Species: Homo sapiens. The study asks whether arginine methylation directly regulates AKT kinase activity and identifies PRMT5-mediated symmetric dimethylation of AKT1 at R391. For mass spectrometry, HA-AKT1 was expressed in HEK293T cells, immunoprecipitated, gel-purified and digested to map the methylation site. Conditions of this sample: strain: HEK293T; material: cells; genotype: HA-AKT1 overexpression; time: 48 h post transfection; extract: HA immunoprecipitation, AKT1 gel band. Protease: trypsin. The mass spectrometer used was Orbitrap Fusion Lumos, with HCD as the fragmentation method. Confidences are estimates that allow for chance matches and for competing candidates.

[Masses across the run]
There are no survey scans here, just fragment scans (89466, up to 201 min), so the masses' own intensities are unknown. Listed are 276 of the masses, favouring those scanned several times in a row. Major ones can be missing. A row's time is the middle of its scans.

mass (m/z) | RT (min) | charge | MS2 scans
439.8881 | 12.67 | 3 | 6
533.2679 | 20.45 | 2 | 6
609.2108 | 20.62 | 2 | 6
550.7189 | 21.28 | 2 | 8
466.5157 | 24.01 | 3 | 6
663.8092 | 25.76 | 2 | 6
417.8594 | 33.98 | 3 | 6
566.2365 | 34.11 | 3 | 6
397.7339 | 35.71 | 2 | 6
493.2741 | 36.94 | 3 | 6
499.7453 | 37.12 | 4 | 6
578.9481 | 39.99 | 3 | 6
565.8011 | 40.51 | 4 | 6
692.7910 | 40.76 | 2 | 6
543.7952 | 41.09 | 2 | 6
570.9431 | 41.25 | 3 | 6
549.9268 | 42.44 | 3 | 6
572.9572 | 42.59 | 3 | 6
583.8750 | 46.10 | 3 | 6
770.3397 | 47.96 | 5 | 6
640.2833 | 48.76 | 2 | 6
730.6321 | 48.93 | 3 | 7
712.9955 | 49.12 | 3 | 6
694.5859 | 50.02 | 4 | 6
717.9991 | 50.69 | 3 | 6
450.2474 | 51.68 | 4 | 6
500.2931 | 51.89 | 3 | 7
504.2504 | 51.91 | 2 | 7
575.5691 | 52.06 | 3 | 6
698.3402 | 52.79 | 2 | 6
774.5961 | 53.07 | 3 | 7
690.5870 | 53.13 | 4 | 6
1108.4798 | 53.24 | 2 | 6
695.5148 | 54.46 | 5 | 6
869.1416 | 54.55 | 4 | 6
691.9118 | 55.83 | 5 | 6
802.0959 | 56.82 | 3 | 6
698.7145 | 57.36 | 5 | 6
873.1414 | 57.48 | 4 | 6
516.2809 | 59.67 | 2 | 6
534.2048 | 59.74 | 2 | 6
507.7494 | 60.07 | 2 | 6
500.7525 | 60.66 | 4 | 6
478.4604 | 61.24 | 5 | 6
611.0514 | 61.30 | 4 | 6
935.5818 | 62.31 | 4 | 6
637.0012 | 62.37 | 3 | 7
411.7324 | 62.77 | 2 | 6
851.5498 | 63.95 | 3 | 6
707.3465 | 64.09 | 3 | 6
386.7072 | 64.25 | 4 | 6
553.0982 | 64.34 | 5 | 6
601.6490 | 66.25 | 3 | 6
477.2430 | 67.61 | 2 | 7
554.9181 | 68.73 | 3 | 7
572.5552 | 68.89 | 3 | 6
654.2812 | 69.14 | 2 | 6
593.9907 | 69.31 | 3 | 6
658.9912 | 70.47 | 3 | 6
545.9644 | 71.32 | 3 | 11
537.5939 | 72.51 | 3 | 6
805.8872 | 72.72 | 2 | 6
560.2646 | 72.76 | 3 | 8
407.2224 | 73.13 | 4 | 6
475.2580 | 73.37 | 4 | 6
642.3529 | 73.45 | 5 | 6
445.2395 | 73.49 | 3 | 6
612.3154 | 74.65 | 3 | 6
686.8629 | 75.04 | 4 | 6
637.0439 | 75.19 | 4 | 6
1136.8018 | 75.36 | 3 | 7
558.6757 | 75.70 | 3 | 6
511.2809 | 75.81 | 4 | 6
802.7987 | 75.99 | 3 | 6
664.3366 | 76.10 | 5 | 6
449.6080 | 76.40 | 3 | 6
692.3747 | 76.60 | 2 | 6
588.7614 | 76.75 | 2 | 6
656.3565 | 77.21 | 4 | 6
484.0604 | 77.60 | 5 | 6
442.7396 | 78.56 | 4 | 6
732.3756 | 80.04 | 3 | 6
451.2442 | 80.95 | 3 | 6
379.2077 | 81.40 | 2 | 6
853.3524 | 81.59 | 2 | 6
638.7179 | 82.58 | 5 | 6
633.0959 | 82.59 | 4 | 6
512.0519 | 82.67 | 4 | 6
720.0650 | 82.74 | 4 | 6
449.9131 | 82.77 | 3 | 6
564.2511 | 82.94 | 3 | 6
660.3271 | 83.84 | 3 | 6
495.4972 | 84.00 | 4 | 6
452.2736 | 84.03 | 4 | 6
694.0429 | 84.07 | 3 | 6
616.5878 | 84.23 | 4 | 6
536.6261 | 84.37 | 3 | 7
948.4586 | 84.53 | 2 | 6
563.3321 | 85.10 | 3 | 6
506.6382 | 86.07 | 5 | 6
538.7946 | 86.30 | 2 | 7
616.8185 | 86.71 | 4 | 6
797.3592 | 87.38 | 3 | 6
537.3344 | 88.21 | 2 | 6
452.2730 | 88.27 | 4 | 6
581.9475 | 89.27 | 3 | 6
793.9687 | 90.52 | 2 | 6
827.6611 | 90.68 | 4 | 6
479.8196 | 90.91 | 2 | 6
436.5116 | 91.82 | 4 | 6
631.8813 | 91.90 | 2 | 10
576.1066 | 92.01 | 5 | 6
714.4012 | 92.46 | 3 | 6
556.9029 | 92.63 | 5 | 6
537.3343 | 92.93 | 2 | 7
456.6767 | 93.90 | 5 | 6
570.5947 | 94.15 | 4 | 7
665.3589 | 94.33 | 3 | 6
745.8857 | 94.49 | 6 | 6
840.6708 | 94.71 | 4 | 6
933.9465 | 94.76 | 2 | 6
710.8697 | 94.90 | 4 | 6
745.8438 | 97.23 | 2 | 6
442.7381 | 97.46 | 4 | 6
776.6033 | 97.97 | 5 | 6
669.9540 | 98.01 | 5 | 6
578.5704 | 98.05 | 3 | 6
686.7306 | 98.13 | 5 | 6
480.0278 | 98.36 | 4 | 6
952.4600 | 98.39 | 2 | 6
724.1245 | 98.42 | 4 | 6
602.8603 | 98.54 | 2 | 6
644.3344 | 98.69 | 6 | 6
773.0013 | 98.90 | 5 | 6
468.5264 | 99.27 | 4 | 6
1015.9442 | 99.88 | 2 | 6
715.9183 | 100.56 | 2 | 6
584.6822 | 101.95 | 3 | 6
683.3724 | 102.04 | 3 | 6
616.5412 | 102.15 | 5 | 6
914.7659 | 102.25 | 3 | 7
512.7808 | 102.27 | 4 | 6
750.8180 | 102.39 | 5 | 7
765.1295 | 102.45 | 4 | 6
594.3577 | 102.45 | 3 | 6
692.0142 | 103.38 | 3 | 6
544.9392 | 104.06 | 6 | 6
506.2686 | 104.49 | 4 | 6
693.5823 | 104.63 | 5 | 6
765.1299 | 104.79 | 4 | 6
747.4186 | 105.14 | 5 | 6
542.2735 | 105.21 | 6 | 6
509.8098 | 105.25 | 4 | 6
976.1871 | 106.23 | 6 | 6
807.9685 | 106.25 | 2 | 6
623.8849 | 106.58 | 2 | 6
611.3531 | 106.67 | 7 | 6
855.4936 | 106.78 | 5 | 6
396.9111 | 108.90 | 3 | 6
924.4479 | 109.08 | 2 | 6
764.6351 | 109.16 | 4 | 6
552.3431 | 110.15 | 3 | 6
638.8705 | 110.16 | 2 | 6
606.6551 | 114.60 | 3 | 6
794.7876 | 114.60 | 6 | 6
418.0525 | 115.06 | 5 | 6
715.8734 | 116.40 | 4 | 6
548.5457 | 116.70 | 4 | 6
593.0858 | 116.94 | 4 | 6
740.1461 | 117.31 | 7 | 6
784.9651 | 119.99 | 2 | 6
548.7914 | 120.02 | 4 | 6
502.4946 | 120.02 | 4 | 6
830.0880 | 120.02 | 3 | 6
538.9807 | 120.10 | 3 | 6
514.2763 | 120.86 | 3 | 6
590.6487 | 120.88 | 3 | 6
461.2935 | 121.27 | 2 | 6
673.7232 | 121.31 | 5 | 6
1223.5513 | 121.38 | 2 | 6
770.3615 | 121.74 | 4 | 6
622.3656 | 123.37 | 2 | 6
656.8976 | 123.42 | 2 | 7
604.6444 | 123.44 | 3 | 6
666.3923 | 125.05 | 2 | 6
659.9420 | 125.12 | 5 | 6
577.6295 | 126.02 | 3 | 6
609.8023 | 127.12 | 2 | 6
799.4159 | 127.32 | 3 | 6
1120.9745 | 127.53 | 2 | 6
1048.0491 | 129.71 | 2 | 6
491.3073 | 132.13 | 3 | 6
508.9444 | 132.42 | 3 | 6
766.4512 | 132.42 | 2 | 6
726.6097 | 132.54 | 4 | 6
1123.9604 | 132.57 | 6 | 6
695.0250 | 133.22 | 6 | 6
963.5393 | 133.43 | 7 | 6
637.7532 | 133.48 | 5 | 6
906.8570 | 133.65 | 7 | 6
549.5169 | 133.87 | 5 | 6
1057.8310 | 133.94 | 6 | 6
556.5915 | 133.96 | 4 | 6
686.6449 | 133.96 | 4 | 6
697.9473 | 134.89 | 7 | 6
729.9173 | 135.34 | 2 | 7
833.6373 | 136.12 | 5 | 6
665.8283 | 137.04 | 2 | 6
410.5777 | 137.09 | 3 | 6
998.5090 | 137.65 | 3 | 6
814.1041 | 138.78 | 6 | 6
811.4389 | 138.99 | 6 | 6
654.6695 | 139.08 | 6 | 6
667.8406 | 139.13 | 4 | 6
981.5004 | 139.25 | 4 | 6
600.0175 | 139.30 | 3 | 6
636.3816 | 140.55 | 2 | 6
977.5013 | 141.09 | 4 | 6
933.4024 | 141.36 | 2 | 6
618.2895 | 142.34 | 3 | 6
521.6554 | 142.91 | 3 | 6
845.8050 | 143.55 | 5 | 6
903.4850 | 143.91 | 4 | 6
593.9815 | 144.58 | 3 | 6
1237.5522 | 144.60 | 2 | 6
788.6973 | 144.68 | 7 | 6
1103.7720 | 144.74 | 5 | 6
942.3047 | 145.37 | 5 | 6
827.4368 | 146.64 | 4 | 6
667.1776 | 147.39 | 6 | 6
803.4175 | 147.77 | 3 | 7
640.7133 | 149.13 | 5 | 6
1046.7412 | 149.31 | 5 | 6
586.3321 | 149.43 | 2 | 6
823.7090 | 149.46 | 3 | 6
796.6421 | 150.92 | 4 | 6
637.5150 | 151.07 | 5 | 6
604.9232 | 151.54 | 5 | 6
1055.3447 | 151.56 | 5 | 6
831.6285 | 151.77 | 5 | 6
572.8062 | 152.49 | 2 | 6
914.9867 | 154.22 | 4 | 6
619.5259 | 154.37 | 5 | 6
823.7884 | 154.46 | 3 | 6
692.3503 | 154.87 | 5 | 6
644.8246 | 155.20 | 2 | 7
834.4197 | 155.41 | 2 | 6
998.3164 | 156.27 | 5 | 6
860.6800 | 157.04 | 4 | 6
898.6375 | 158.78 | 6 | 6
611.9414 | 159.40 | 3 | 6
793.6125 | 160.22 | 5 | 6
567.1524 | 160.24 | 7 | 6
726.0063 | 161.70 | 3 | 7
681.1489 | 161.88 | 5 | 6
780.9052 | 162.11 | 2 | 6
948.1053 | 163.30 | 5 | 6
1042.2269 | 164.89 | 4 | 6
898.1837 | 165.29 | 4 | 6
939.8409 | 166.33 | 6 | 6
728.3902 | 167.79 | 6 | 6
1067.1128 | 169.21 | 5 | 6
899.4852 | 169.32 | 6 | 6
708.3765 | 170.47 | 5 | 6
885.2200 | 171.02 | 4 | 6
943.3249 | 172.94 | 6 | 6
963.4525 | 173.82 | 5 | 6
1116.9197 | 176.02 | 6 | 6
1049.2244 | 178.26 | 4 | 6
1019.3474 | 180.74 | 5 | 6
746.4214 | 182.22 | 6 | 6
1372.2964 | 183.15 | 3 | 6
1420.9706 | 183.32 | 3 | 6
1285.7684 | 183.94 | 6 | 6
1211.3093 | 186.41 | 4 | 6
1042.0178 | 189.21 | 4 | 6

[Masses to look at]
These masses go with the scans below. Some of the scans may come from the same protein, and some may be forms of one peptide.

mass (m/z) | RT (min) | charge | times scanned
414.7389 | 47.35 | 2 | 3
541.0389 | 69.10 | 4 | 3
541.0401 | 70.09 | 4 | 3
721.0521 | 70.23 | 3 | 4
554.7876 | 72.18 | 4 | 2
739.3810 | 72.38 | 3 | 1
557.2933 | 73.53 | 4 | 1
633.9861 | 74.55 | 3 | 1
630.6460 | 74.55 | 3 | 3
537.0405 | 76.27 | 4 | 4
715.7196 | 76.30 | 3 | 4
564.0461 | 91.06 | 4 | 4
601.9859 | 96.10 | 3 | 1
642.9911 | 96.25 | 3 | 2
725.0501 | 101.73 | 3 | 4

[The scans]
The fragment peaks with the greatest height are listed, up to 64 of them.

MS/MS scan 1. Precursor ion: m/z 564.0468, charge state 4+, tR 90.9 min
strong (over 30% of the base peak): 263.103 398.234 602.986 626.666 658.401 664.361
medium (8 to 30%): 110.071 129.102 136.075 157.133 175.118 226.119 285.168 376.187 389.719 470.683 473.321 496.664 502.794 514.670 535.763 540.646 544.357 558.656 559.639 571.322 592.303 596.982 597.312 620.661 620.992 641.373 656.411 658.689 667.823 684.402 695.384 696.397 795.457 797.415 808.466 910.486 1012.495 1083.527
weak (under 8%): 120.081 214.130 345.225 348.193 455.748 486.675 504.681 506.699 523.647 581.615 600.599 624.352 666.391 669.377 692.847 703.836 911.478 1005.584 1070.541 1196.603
Assigned peaks: 110.071 is imm H; 136.075 is imm Y; 175.118 is y1; 214.130 is internal GR; 263.103 is b2; 285.168 is internal AGR; 345.225 is y3; 348.193 is a3; 376.187 is b3; 389.719 is y7-17^2+; 398.234 is y7^2+; 455.748 is y8^2+; 473.321 is y4; 535.763 is y9^2+; 544.357 is y5; 592.303 is y10^2+; 602.986 is y16^3+; 626.666 is y17^3+; 641.373 is y6-17; 658.401 is y6; 664.361 is y18^3+; 795.457 is y7; 797.415 is y14^2+; 910.486 is y8
Possible sequences: {"[+27.9949]-YALAGRPLAELC[+57.0215]DHNAKVAR": 0.85}
Source protein: GATOR2 complex protein WDR24 (WDR24, Q96S15)

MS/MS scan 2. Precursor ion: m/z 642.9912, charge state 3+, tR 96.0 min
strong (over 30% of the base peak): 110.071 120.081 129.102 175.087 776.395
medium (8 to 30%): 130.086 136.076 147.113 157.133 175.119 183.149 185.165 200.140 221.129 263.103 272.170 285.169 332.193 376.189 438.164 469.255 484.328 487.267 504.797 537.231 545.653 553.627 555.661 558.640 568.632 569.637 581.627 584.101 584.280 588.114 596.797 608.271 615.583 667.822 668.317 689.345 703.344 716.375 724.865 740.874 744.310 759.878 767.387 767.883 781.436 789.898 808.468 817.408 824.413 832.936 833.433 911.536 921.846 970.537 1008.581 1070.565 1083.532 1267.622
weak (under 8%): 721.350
Against scan 1, this peptide measures about 326.21 Da lighter. Recurring here: that scan's b2 and b3. Shifted by that mass: that scan's y4 to 147.113 (y1 here), y6 to 332.193 (y3 here), y7 to 469.255 (y4 here), y8 to 584.280 (y5 here).
Assigned peaks: 110.071 is imm H; 129.102 is y1-18; 130.086 is y1-17; 136.076 is imm Y; 147.113 is y1; 200.140 is y2-18; 263.103 is b2; 285.169 is internal AGR; 332.193 is y3; 376.189 is b3; 469.255 is y4; 584.280 is y5; 721.350 is b13-17^2+; 740.874 is y13^2+; 744.310 is y6; 767.387 is y14-18^2+; 767.883 is y14-17^2+; 776.395 is y14^2+; 824.413 is y15-17^2+; 832.936 is y15^2+; 833.433 is y15^2+ M+1; 1070.565 is b10; 1267.622 is y11
Possible sequences: {"[+27.9949]-YALAGRPLAELC[+57.0215]DHNAK": 0.85}
Source protein: GATOR2 complex protein WDR24 (WDR24, Q96S15)

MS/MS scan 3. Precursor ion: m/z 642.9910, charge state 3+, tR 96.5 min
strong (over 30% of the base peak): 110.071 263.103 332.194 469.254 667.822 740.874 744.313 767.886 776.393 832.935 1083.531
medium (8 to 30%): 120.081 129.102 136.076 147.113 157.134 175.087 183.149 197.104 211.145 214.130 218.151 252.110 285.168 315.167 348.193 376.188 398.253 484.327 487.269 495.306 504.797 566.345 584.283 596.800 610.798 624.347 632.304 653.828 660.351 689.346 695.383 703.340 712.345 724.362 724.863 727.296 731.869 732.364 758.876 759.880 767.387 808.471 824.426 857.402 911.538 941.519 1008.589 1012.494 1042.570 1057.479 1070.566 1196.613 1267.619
The same precursor as scan 2 and at about the same time. The peaks in common include scan 2's y3, y4, y5, y6, y11, y13^2+, y14^2+ and y15^2+.
Assigned peaks: 110.071 is imm H; 129.102 is y1-18; 136.076 is imm Y; 147.113 is y1; 183.149 is internal PL-28; 211.145 is internal PL; 214.130 is internal GR; 218.151 is y2; 252.110 is internal HN; 263.103 is b2; 285.168 is internal AGR; 315.167 is y3-17; 332.194 is y3; 348.193 is a3; 376.188 is b3; 398.253 is internal LAGR; 469.254 is y4; 584.283 is y5; 660.351 is b6; 731.869 is y13-18^2+; 732.364 is y13-17^2+; 740.874 is y13^2+; 744.313 is y6; 767.387 is y14-18^2+; 767.886 is y14-17^2+; 776.393 is y14^2+; 824.426 is y15-17^2+; 832.935 is y15^2+; 857.402 is y7; 941.519 is b9; 1042.570 is a10; 1057.479 is y9; 1070.566 is b10; 1267.619 is y11
Possible sequences: {"[+27.9949]-YALAGRPLAELC[+57.0215]DHNAK": 0.85}
Source protein: GATOR2 complex protein WDR24 (WDR24, Q96S15)

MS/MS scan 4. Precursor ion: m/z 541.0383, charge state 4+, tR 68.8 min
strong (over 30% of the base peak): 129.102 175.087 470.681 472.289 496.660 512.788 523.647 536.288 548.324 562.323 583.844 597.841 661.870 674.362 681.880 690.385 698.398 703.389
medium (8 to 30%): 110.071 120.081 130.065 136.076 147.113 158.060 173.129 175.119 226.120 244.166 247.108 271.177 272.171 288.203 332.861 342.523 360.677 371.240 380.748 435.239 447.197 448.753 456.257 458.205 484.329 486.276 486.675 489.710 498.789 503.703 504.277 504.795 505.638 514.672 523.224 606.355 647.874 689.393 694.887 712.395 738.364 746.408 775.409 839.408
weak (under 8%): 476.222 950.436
Assigned peaks: 175.119 is y1; 226.120 is y3^2+; 271.177 is y2-17; 288.203 is y2; 360.677 is y5-18^2+; 448.753 is b8^2+; 456.257 is b4; 504.277 is b9-17^2+; 512.788 is b9^2+; 562.323 is b10^2+; 597.841 is b11^2+; 661.870 is b12^2+; 703.389 is b13-18^2+; 712.395 is b13^2+; 738.364 is y5; 839.408 is y6; 950.436 is y7-17
Possible sequences: {"VARELGRNQVAQTWTM[+31.9898]LR": 0.50, "VARELGRNQVAQTW[+31.9898]TMLR": 0.35}
Source protein: GATOR2 complex protein WDR24 (WDR24, Q96S15)

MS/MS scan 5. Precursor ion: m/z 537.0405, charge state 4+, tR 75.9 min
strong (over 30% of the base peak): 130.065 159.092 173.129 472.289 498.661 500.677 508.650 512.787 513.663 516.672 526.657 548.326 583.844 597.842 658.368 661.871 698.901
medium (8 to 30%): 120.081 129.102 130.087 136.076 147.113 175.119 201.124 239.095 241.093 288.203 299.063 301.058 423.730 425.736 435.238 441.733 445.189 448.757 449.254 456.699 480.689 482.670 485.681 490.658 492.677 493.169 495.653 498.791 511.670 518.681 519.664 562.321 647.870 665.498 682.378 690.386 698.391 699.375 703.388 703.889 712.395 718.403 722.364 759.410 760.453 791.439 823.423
Assigned peaks: 159.092 is imm W; 175.119 is y1; 288.203 is y2; 435.238 is y3; 448.757 is b8^2+; 472.289 is y4-64; 512.787 is b9^2+; 562.321 is b10^2+; 597.842 is b11^2+; 658.368 is y5-64; 661.871 is b12^2+; 703.388 is b13-18^2+; 703.889 is b13-17^2+; 712.395 is b13^2+; 722.364 is y5; 823.423 is y6
Possible sequences: {"VARELGRNQVAQTWTM[+15.9949]LR": 0.99}
Source protein: GATOR2 complex protein WDR24 (WDR24, Q96S15)

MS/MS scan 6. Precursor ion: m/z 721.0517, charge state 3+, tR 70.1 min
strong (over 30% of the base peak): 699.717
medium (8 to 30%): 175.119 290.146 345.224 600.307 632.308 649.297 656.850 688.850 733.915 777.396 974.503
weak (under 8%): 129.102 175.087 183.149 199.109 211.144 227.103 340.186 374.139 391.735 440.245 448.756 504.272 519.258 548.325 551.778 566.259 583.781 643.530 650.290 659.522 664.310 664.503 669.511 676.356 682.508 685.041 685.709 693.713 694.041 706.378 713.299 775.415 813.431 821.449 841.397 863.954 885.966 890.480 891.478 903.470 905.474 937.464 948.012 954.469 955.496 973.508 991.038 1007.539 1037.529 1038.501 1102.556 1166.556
Assigned peaks: 175.119 is y1; 391.735 is b7^2+; 440.245 is b8-17^2+; 448.756 is b8^2+; 504.272 is b9-17^2+; 519.258 is y4-17; 699.717 is precursor-64^3+; 813.431 is b14^2+; 863.954 is b15^2+; 903.470 is y7-64; 937.464 is b16^2+; 974.503 is y8-64; 1007.539 is b9-17; 1038.501 is y8
Possible sequences: {"VARELGRNQVAQTW[+15.9949]TM[+15.9949]LR": 0.35}
Source protein: GATOR2 complex protein WDR24 (WDR24, Q96S15), if the peptide is right

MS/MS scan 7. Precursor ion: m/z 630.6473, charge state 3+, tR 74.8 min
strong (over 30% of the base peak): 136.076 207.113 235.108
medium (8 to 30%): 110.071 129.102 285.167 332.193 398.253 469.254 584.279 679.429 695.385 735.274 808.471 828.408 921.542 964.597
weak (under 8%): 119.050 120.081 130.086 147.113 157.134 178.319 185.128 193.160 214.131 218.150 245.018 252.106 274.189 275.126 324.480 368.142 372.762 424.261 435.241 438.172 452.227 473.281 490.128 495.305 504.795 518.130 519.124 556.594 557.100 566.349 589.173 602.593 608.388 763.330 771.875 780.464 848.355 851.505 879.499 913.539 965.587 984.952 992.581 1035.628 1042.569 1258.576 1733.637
Compared with scan 3, this peptide measures about 37.03 Da lighter. The peaks in common include that scan's y1, y2, y3, y4 and y5.
Assigned peaks: 110.071 is imm H; 129.102 is y1-18; 130.086 is y1-17; 136.076 is imm Y; 147.113 is y1; 157.134 is internal AL-28; 185.128 is internal AL; 207.113 is a2; 214.131 is internal GR; 218.150 is y2; 235.108 is b2; 285.167 is internal AGR; 332.193 is y3; 368.142 is y6^2+; 398.253 is internal LAGR; 438.172 is internal DHNA; 452.227 is y4-17; 469.254 is y4; 518.130 is internal C[+47.9847]DHN; 584.279 is y5; 735.274 is y6; 771.875 is y14^2+; 828.408 is y15^2+; 848.355 is y7; 913.539 is b9; 1042.569 is b10; 1258.576 is y11
Possible sequences: {"YALAGRPLAELC[+47.9847]DHNAK": 0.90}
Source protein: GATOR2 complex protein WDR24 (WDR24, Q96S15)

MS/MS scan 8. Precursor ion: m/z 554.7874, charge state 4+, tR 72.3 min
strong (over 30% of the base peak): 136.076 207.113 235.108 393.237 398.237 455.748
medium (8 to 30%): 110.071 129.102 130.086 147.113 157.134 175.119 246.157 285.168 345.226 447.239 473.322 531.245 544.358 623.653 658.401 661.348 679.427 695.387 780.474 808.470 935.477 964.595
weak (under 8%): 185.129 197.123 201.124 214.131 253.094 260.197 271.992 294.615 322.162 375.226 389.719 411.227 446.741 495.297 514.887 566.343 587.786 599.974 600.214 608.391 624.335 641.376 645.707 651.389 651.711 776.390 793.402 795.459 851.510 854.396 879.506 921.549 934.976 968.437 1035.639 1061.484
Compared with scan 7, the neutral mass is about 326.20 Da heavier. The peaks in common include that scan's b2. Shifted by that mass: that scan's y1 to 473.322 (y4 here), y2 to 544.358 (y5 here), y3 to 658.401 (y6 here), y4 to 795.459 (y7 here), y6 to 1061.484 (y9 here).
Assigned peaks: 110.071 is imm H; 136.076 is imm Y; 157.134 is internal AL-28; 175.119 is y1; 185.129 is internal AL; 207.113 is a2; 214.131 is internal GR; 235.108 is b2; 246.157 is y2; 253.094 is internal DH; 285.168 is internal AGR; 345.226 is y3; 389.719 is y7-17^2+; 398.237 is y7^2+; 411.227 is internal PLAE; 446.741 is y8-18^2+; 455.748 is y8^2+; 473.322 is y4; 531.245 is y9^2+; 544.358 is y5; 587.786 is y10^2+; 599.974 is y16^3+; 623.653 is y17^3+; 641.376 is y6-17; 658.401 is y6; 661.348 is y18^3+; 795.459 is y7; 934.976 is y17^2+; 935.477 is y17^2+ M+1; 1061.484 is y9
Possible sequences: {"YALAGRPLAELC[+47.9847]DHNAKVAR": 0.90}
Source protein: GATOR2 complex protein WDR24 (WDR24, Q96S15)

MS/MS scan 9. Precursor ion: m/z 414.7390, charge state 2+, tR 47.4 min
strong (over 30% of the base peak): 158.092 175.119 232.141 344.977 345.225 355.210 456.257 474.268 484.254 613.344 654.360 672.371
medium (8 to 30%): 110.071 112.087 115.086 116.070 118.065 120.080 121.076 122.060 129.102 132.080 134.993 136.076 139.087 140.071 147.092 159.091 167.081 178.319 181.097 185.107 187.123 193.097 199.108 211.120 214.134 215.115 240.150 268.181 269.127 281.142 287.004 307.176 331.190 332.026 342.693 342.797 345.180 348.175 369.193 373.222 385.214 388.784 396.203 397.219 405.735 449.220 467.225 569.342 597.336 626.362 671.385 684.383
Assigned peaks: 112.087 is imm R-17; 158.092 is y1-17; 175.119 is y1; 181.097 is b2-18; 199.108 is b2; 215.115 is y2-17; 232.141 is y2; 307.176 is y5-17^2+; 342.693 is y6-17^2+; 345.225 is y3; 355.210 is b3; 405.735 is precursor-18^2+; 456.257 is y4-18; 467.225 is b4-17; 474.268 is y4; 484.254 is b4; 569.342 is a5; 597.336 is b5; 613.344 is y5-17; 626.362 is a6; 654.360 is b6; 684.383 is y6-17
Possible sequences: {"[+27.9949]-VARELGR": 0.90}
Source protein: GATOR2 complex protein WDR24 (WDR24, Q96S15)

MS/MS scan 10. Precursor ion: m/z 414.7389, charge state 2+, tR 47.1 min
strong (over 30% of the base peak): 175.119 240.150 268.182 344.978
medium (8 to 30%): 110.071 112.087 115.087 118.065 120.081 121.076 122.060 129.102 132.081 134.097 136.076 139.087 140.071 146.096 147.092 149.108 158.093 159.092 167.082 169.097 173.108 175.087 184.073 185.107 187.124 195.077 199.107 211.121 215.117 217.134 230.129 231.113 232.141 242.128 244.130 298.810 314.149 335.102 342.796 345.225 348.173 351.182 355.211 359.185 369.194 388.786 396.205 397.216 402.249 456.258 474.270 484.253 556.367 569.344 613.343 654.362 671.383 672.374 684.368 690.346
Same precursor as scan 9 and at about the same time. The peaks in common include scan 9's b2, b3, b4, b6, y1, y2, y3 and y4.
Assigned peaks: 112.087 is imm R-17; 158.093 is y1-17; 175.119 is y1; 199.107 is b2; 215.117 is y2-17; 232.141 is y2; 345.225 is y3; 355.211 is b3; 456.258 is y4-18; 474.270 is y4; 484.253 is b4; 613.343 is y5-17; 654.362 is b6
Possible sequences: {"[+27.9949]-VARELGR": 0.90}
Source protein: GATOR2 complex protein WDR24 (WDR24, Q96S15)

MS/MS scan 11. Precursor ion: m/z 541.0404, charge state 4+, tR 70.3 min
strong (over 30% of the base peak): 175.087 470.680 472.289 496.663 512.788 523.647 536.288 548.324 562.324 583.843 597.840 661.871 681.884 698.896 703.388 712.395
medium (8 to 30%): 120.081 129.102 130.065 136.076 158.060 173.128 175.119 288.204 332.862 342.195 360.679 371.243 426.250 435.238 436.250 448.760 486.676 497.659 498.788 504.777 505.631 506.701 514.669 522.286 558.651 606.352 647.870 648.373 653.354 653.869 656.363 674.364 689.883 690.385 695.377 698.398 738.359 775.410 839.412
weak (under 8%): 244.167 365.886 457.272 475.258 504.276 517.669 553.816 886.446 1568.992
Assigned peaks: 175.119 is y1; 288.204 is y2; 342.195 is b9^3+; 360.679 is y5-18^2+; 448.760 is b8^2+; 504.276 is b9-17^2+; 512.788 is b9^2+; 562.324 is b10^2+; 597.840 is b11^2+; 653.354 is b12-17^2+; 661.871 is b12^2+; 703.388 is b13-18^2+; 712.395 is b13^2+; 738.359 is y5; 839.412 is y6
Possible sequences: {"VARELGRNQVAQTWTM[+31.9898]LR": 0.25, "VARELGRNQVAQTW[+31.9898]TMLR": 0.15}
Source protein: GATOR2 complex protein WDR24 (WDR24, Q96S15), if the peptide is right

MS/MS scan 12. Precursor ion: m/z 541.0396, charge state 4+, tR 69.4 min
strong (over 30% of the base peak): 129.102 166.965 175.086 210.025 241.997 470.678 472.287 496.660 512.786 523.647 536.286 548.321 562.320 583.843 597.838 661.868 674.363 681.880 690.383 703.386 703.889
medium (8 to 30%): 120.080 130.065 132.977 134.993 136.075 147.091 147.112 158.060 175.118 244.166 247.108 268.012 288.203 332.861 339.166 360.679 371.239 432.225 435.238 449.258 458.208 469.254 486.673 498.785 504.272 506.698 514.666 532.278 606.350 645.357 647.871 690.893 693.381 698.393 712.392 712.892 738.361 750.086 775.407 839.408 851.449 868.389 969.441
Against scan 5, this peptide measures about 16.00 Da heavier. The peaks in common include scan 5's b9^2+, b10^2+, b11^2+, b12^2+, b13^2+, y1, y2 and y3. Moved by the same mass: scan 5's y5 to 738.361, y6 to 839.408.
Assigned peaks: 175.118 is y1; 288.203 is y2; 360.679 is y5-18^2+; 371.239 is y3-64; 435.238 is y3; 472.287 is y4-64; 504.272 is b9-17^2+; 512.786 is b9^2+; 536.286 is y4; 562.320 is b10^2+; 597.838 is b11^2+; 661.868 is b12^2+; 674.363 is y5-64; 703.386 is b13-18^2+; 703.889 is b13-18^2+ M+1; 712.392 is b13^2+; 712.892 is b13^2+ M+1; 738.361 is y5; 775.407 is y6-64; 839.408 is y6
Possible sequences: {"VARELGRNQVAQTW[+15.9949]TM[+15.9949]LR": 0.90}
Source protein: GATOR2 complex protein WDR24 (WDR24, Q96S15)

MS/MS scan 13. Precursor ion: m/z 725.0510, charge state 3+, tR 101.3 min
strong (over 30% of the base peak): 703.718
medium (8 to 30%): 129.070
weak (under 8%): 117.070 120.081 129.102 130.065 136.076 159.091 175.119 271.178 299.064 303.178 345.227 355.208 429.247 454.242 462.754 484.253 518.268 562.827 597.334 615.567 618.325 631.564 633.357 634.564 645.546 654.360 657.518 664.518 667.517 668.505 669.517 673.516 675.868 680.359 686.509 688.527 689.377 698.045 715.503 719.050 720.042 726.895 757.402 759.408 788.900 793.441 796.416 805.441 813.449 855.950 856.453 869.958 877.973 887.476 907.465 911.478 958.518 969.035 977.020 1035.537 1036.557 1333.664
Assigned peaks: 159.091 is imm W; 175.119 is y1; 271.178 is y2-17; 355.208 is b3; 454.242 is b8-17^2+; 462.754 is b8^2+; 484.253 is b4; 518.268 is y4-18; 597.334 is b5; 654.360 is b6; 675.868 is b12^2+; 703.718 is precursor-64^3+; 719.050 is precursor-18^3+; 788.900 is y13^2+; 793.441 is b7-17; 869.958 is b15^2+; 887.476 is y7-64; 907.465 is b8-17; 1035.537 is b9-17
Possible sequences: {"[+27.9949]-VARELGRNQVAQTWTM[+15.9949]LR": 0.30}
Source protein: GATOR2 complex protein WDR24 (WDR24, Q96S15), if the peptide is right

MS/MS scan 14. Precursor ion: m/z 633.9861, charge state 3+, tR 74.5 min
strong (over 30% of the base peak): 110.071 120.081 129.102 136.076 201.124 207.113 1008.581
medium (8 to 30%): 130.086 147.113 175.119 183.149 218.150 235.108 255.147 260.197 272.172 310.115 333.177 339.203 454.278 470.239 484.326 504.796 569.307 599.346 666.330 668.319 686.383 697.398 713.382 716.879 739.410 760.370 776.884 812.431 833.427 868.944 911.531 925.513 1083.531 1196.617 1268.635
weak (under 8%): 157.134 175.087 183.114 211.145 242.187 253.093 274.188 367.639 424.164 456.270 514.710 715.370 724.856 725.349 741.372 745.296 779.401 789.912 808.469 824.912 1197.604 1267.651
Compared with scan 7, this peptide measures about 10.02 Da heavier. The peaks in common include scan 7's b2, y1 and y2. Moved by the same mass, divided by the ion's charge: that scan's y6 to 745.296, y14^2+ to 776.884, y15^2+ to 833.427.
Assigned peaks: 110.071 is imm H; 129.102 is y1-18; 130.086 is y1-17; 136.076 is imm Y; 147.113 is y1; 201.124 is y2-17; 207.113 is a2; 218.150 is y2; 235.108 is b2; 333.177 is y3; 470.239 is y4; 741.372 is y13^2+; 745.296 is y6; 776.884 is y14^2+; 824.912 is y15-17^2+; 833.427 is y15^2+; 868.944 is y16^2+
Possible sequences: {"YALAGRPLAELC[+57.0215]DHN[+0.9840]AK": 0.99}
Source protein: GATOR2 complex protein WDR24 (WDR24, Q96S15)

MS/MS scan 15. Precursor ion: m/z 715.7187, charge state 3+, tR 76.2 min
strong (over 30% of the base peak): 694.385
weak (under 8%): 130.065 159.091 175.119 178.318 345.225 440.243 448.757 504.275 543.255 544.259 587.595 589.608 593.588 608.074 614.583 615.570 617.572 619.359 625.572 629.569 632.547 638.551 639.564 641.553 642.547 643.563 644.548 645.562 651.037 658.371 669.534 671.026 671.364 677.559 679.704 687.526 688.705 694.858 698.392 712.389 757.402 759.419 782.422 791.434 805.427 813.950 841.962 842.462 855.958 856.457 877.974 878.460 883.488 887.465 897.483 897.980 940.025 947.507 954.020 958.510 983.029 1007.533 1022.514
Same neutral mass as scan 5, at another charge and at about the same time. The peaks in common include scan 5's b8^2+, b13^2+ and y1.
Assigned peaks: 159.091 is imm W; 175.119 is y1; 440.243 is b8-17^2+; 448.757 is b8^2+; 504.275 is b9-17^2+; 658.371 is y5-64; 694.385 is precursor-64^3+; 712.389 is b13^2+; 759.419 is y6-64; 805.427 is b14^2+; 855.958 is b15^2+; 856.457 is b15^2+ M+1; 958.510 is y8-64; 1007.533 is b9-17; 1022.514 is y8
Possible sequences: {"VARELGRNQVAQTWTM[+15.9949]LR": 0.90}
Source protein: GATOR2 complex protein WDR24 (WDR24, Q96S15)

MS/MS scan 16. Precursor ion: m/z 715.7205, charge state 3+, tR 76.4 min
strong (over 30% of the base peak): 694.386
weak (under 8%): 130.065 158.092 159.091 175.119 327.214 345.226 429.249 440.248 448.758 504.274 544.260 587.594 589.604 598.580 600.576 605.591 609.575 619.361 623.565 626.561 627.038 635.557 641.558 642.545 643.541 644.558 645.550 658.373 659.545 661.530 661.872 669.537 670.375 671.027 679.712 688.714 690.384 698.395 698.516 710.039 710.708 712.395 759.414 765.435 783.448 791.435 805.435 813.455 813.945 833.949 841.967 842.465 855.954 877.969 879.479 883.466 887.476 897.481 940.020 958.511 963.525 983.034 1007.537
Same precursor as scan 15 and at about the same time. The peaks in common include scan 15's b8^2+, b13^2+, b14^2+, b15^2+ and y1.
Assigned peaks: 158.092 is y1-17; 159.091 is imm W; 175.119 is y1; 327.214 is b3; 440.248 is b8-17^2+; 448.758 is b8^2+; 504.274 is b9-17^2+; 658.373 is y5-64; 661.872 is b12^2+; 694.386 is precursor-64^3+; 710.039 is precursor-17^3+; 712.395 is b13^2+; 759.414 is y6-64; 765.435 is b7-17; 805.435 is b14^2+; 855.954 is b15^2+; 879.479 is b8-17; 887.476 is y7-64; 958.511 is y8-64; 1007.537 is b9-17
Possible sequences: {"VARELGRNQVAQTWTM[+15.9949]LR": 0.90}
Source protein: GATOR2 complex protein WDR24 (WDR24, Q96S15)

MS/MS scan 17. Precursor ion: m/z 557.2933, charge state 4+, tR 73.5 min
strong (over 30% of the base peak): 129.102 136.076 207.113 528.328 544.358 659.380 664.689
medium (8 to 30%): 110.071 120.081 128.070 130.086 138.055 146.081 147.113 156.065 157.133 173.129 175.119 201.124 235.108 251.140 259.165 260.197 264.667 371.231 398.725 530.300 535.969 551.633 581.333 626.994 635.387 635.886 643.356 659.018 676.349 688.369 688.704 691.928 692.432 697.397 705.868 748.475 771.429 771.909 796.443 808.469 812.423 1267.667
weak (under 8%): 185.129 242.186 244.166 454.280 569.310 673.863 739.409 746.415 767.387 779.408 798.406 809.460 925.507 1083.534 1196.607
Relative to scan 14, this peptide measures about 326.21 Da heavier. Shared peaks include that scan's b2. Moved by the same mass: that scan's y2 to 544.358 (y5 here), y3 to 659.380 (y6 here), y4 to 796.443 (y7 here).
Assigned peaks: 110.071 is imm H; 136.076 is imm Y; 175.119 is y1; 207.113 is a2; 235.108 is b2; 398.725 is y7^2+; 544.358 is y5; 626.994 is y17^3+; 659.380 is y6; 664.689 is y18^3+; 688.369 is y19^3+; 688.704 is y19^3+ M+1; 779.408 is y7-17; 796.443 is y7
Possible sequences: {"YALAGRPLAELC[+57.0215]DHN[+0.9840]AKVAR": 0.85}
Source protein: GATOR2 complex protein WDR24 (WDR24, Q96S15)

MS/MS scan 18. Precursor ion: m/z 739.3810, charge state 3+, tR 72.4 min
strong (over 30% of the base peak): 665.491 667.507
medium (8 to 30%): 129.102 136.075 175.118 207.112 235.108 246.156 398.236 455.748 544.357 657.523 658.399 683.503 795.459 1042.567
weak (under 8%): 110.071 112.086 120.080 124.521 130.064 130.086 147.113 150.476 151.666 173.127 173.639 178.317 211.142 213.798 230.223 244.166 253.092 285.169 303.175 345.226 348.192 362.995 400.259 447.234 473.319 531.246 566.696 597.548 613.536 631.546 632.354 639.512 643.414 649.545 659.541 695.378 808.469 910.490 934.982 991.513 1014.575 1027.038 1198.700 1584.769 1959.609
The same neutral mass as scan 8, in a different charge state and at about the same time. The peaks in common include that scan's y4, y5, y6, y7, y7^2+, y8^2+, y9^2+ and y17^2+.
Assigned peaks: 110.071 is imm H; 112.086 is imm R-17; 136.075 is imm Y; 175.118 is y1; 207.112 is a2; 211.142 is internal PL; 235.108 is b2; 246.156 is y2; 253.092 is internal DH; 285.169 is internal AGR; 345.226 is y3; 348.192 is b3; 398.236 is y7^2+; 447.234 is y8-17^2+; 455.748 is y8^2+; 473.319 is y4; 531.246 is y9^2+; 544.357 is y5; 632.354 is b6; 658.399 is y6; 795.459 is y7; 910.490 is y8; 934.982 is y17^2+; 991.513 is y18^2+; 1014.575 is a10; 1027.038 is y19^2+; 1042.567 is b10; 1584.769 is y14
Possible sequences: {"YALAGRPLAELC[+47.9847]DHNAKVAR": 0.90}
Source protein: GATOR2 complex protein WDR24 (WDR24, Q96S15)

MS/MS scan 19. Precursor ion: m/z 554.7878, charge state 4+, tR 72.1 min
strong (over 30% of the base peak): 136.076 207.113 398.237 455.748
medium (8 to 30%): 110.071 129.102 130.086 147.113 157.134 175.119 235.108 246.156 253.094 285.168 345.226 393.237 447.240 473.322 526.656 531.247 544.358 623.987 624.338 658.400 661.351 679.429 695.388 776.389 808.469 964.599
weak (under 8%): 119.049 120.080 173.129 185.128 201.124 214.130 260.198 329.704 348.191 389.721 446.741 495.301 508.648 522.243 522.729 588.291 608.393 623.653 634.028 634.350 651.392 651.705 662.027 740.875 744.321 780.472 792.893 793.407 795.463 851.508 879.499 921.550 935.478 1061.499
The same neutral mass as scan 18, at another charge and at about the same time. The peaks in common include scan 18's y3, y4, y5, y6, y7, y7^2+, y8^2+ and y9^2+.
Assigned peaks: 110.071 is imm H; 136.076 is imm Y; 157.134 is internal AL-28; 175.119 is y1; 185.128 is internal AL; 207.113 is a2; 214.130 is internal GR; 235.108 is b2; 246.156 is y2; 253.094 is internal DH; 285.168 is internal AGR; 329.704 is y6^2+; 345.226 is y3; 348.191 is b3; 389.721 is y7-17^2+; 398.237 is y7^2+; 446.741 is y8-18^2+; 447.240 is y8-17^2+; 455.748 is y8^2+; 473.322 is y4; 522.243 is y9-18^2+; 522.729 is y9-17^2+; 531.247 is y9^2+; 544.358 is y5; 623.653 is y17^3+; 623.987 is y17^3+ M+1; 658.400 is y6; 661.351 is y18^3+; 792.893 is y14^2+; 795.463 is y7; 1061.499 is y9
Possible sequences: {"YALAGRPLAELC[+47.9847]DHNAKVAR": 0.90}
Source protein: GATOR2 complex protein WDR24 (WDR24, Q96S15)

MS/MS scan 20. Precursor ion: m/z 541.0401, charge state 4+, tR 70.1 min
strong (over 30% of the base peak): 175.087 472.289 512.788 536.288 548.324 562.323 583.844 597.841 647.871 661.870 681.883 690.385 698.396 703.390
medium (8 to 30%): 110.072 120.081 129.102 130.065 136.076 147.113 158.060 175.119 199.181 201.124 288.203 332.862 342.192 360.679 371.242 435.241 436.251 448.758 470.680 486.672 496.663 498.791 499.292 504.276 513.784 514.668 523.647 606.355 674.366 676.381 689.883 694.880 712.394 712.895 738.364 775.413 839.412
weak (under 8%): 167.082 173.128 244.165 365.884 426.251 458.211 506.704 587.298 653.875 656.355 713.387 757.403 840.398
The same precursor as scan 12. Shared peaks include that scan's b12^2+, b13^2+, y1, y2, y3, y4, y5 and y6.
Assigned peaks: 175.119 is y1; 288.203 is y2; 342.192 is b9^3+; 360.679 is y5-18^2+; 371.242 is y3-64; 435.241 is y3; 448.758 is b8^2+; 472.289 is y4-64; 504.276 is b9-17^2+; 512.788 is b9^2+; 536.288 is y4; 562.323 is b10^2+; 597.841 is b11^2+; 661.870 is b12^2+; 674.366 is y5-64; 703.390 is b13-18^2+; 712.394 is b13^2+; 712.895 is b13^2+ M+1; 738.364 is y5; 775.413 is y6-64; 839.412 is y6
Possible sequences: {"VARELGRNQVAQTW[+15.9949]TM[+15.9949]LR": 0.90}
Source protein: GATOR2 complex protein WDR24 (WDR24, Q96S15)

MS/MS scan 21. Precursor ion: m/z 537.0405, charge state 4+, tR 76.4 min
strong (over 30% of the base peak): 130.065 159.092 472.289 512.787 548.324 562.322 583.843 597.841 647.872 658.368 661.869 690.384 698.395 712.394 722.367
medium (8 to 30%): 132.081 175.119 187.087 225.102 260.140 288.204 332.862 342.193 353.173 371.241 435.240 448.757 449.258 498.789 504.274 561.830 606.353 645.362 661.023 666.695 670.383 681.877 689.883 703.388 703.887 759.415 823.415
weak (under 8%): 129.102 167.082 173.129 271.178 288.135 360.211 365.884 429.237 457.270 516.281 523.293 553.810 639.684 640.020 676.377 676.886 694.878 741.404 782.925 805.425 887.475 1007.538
Same precursor as scan 5. Recurring here: that scan's b11^2+, b12^2+, b13^2+, y1, y2, y3, y5 and y6.
Assigned peaks: 159.092 is imm W; 175.119 is y1; 260.140 is internal TW-28; 271.178 is y2-17; 288.135 is internal TW; 288.204 is y2; 342.193 is b9^3+; 353.173 is y5-17^2+; 371.241 is y3-64; 435.240 is y3; 448.757 is b8^2+; 449.258 is b8^2+ M+1; 472.289 is y4-64; 504.274 is b9-17^2+; 512.787 is b9^2+; 553.810 is b10-17^2+; 562.322 is b10^2+; 597.841 is b11^2+; 658.368 is y5-64; 661.869 is b12^2+; 703.388 is b13-18^2+; 703.887 is b13-17^2+; 712.394 is b13^2+; 722.367 is y5; 759.415 is y6-64; 823.415 is y6; 887.475 is y7-64; 1007.538 is b9-17
Possible sequences: {"VARELGRNQVAQTWTM[+15.9949]LR": 0.99}
Source protein: GATOR2 complex protein WDR24 (WDR24, Q96S15)

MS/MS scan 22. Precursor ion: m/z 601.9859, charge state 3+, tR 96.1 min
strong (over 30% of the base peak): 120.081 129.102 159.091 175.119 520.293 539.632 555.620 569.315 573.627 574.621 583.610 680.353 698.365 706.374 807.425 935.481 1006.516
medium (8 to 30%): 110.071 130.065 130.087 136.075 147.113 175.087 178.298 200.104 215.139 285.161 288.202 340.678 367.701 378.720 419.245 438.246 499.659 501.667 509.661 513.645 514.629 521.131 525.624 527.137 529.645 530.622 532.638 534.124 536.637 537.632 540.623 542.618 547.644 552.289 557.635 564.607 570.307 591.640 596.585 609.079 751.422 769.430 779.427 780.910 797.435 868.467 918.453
Assigned peaks: 159.091 is imm W; 175.119 is y1; 215.139 is a2; 288.202 is y2; 340.678 is b6-18^2+; 419.245 is y3; 438.246 is b4-18; 520.293 is y4; 552.289 is b5-18; 570.307 is b5; 680.353 is b6-18; 698.365 is b6; 706.374 is y5; 769.430 is a7; 779.427 is b7-18; 780.910 is y13^2+; 797.435 is b7; 807.425 is y6; 868.467 is b8; 918.453 is y7-17; 935.481 is y7; 1006.516 is y8
Possible sequences: {"ELGRNQVAQTWTMLR picked at isotope +1": 0.99}
Source protein: GATOR2 complex protein WDR24 (WDR24, Q96S15)

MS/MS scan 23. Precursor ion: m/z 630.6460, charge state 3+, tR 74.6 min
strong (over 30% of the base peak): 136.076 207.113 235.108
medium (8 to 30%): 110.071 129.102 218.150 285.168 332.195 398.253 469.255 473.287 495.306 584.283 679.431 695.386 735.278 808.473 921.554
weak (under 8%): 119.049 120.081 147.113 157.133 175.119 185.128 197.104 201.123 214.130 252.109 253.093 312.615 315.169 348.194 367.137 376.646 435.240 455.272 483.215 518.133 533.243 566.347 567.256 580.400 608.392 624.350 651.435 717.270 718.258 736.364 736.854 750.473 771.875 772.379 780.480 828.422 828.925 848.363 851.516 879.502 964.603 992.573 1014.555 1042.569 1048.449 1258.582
The same precursor as scan 7 and at about the same time. Recurring here: scan 7's y3, y4, y5, y6, y7, y11, y14^2+ and y15^2+.
Assigned peaks: 110.071 is imm H; 129.102 is y1-18; 136.076 is imm Y; 147.113 is y1; 157.133 is internal AL-28; 185.128 is internal AL; 201.123 is y2-17; 207.113 is a2; 214.130 is internal GR; 218.150 is y2; 235.108 is b2; 252.109 is internal HN; 253.093 is internal DH; 285.168 is internal AGR; 315.169 is y3-17; 332.195 is y3; 348.194 is b3; 367.137 is internal DHN; 398.253 is internal LAGR; 469.255 is y4; 518.133 is internal C[+47.9847]DHN; 567.256 is y5-17; 584.283 is y5; 717.270 is y6-18; 718.258 is y6-17; 735.278 is y6; 736.364 is y13^2+; 771.875 is y14^2+; 772.379 is y14^2+ M+1; 828.422 is y15^2+; 828.925 is y15^2+ M+1; 848.363 is y7; 1042.569 is b10; 1048.449 is y9; 1258.582 is y11
Possible sequences: {"YALAGRPLAELC[+47.9847]DHNAK": 0.90}
Source protein: GATOR2 complex protein WDR24 (WDR24, Q96S15)

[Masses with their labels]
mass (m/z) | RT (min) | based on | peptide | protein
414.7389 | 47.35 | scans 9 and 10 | [+27.9949]-VARELGR | WDR24
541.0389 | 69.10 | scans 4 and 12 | VARELGRNQVAQTW[+15.9949]TM[+15.9949]LR | WDR24
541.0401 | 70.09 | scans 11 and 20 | VARELGRNQVAQTW[+15.9949]TM[+15.9949]LR | WDR24
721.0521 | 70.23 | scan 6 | VARELGRNQVAQTW[+15.9949]TM[+15.9949]LR (only a guess) | WDR24, if the peptide is right
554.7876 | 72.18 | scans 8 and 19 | YALAGRPLAELC[+47.9847]DHNAKVAR | WDR24
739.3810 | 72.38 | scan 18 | YALAGRPLAELC[+47.9847]DHNAKVAR | WDR24
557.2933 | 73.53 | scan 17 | YALAGRPLAELC[+57.0215]DHN[+0.9840]AKVAR | WDR24
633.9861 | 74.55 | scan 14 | YALAGRPLAELC[+57.0215]DHN[+0.9840]AK | WDR24
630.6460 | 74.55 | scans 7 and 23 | YALAGRPLAELC[+47.9847]DHNAK | WDR24
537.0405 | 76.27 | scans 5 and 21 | VARELGRNQVAQTWTM[+15.9949]LR | WDR24
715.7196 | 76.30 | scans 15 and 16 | VARELGRNQVAQTWTM[+15.9949]LR | WDR24
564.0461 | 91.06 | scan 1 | [+27.9949]-YALAGRPLAELC[+57.0215]DHNAKVAR | WDR24
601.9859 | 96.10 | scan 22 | ELGRNQVAQTWTMLR picked at isotope +1 | WDR24
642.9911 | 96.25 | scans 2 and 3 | [+27.9949]-YALAGRPLAELC[+57.0215]DHNAK | WDR24
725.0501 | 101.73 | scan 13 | [+27.9949]-VARELGRNQVAQTWTM[+15.9949]LR (only a guess) | WDR24, if the peptide is right

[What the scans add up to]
- Scans 1, 2, 3, 4, 5, 7, 8, 9, 10, 12, 14, 15, 16, 17, 18, 19, 20, 21, 22 and 23: 5 peptides of GATOR2 complex protein WDR24 (WDR24, Q96S15). These scans cover residues 419-453 of its 790 residues. Scans 6, 11 and 13 may belong here too.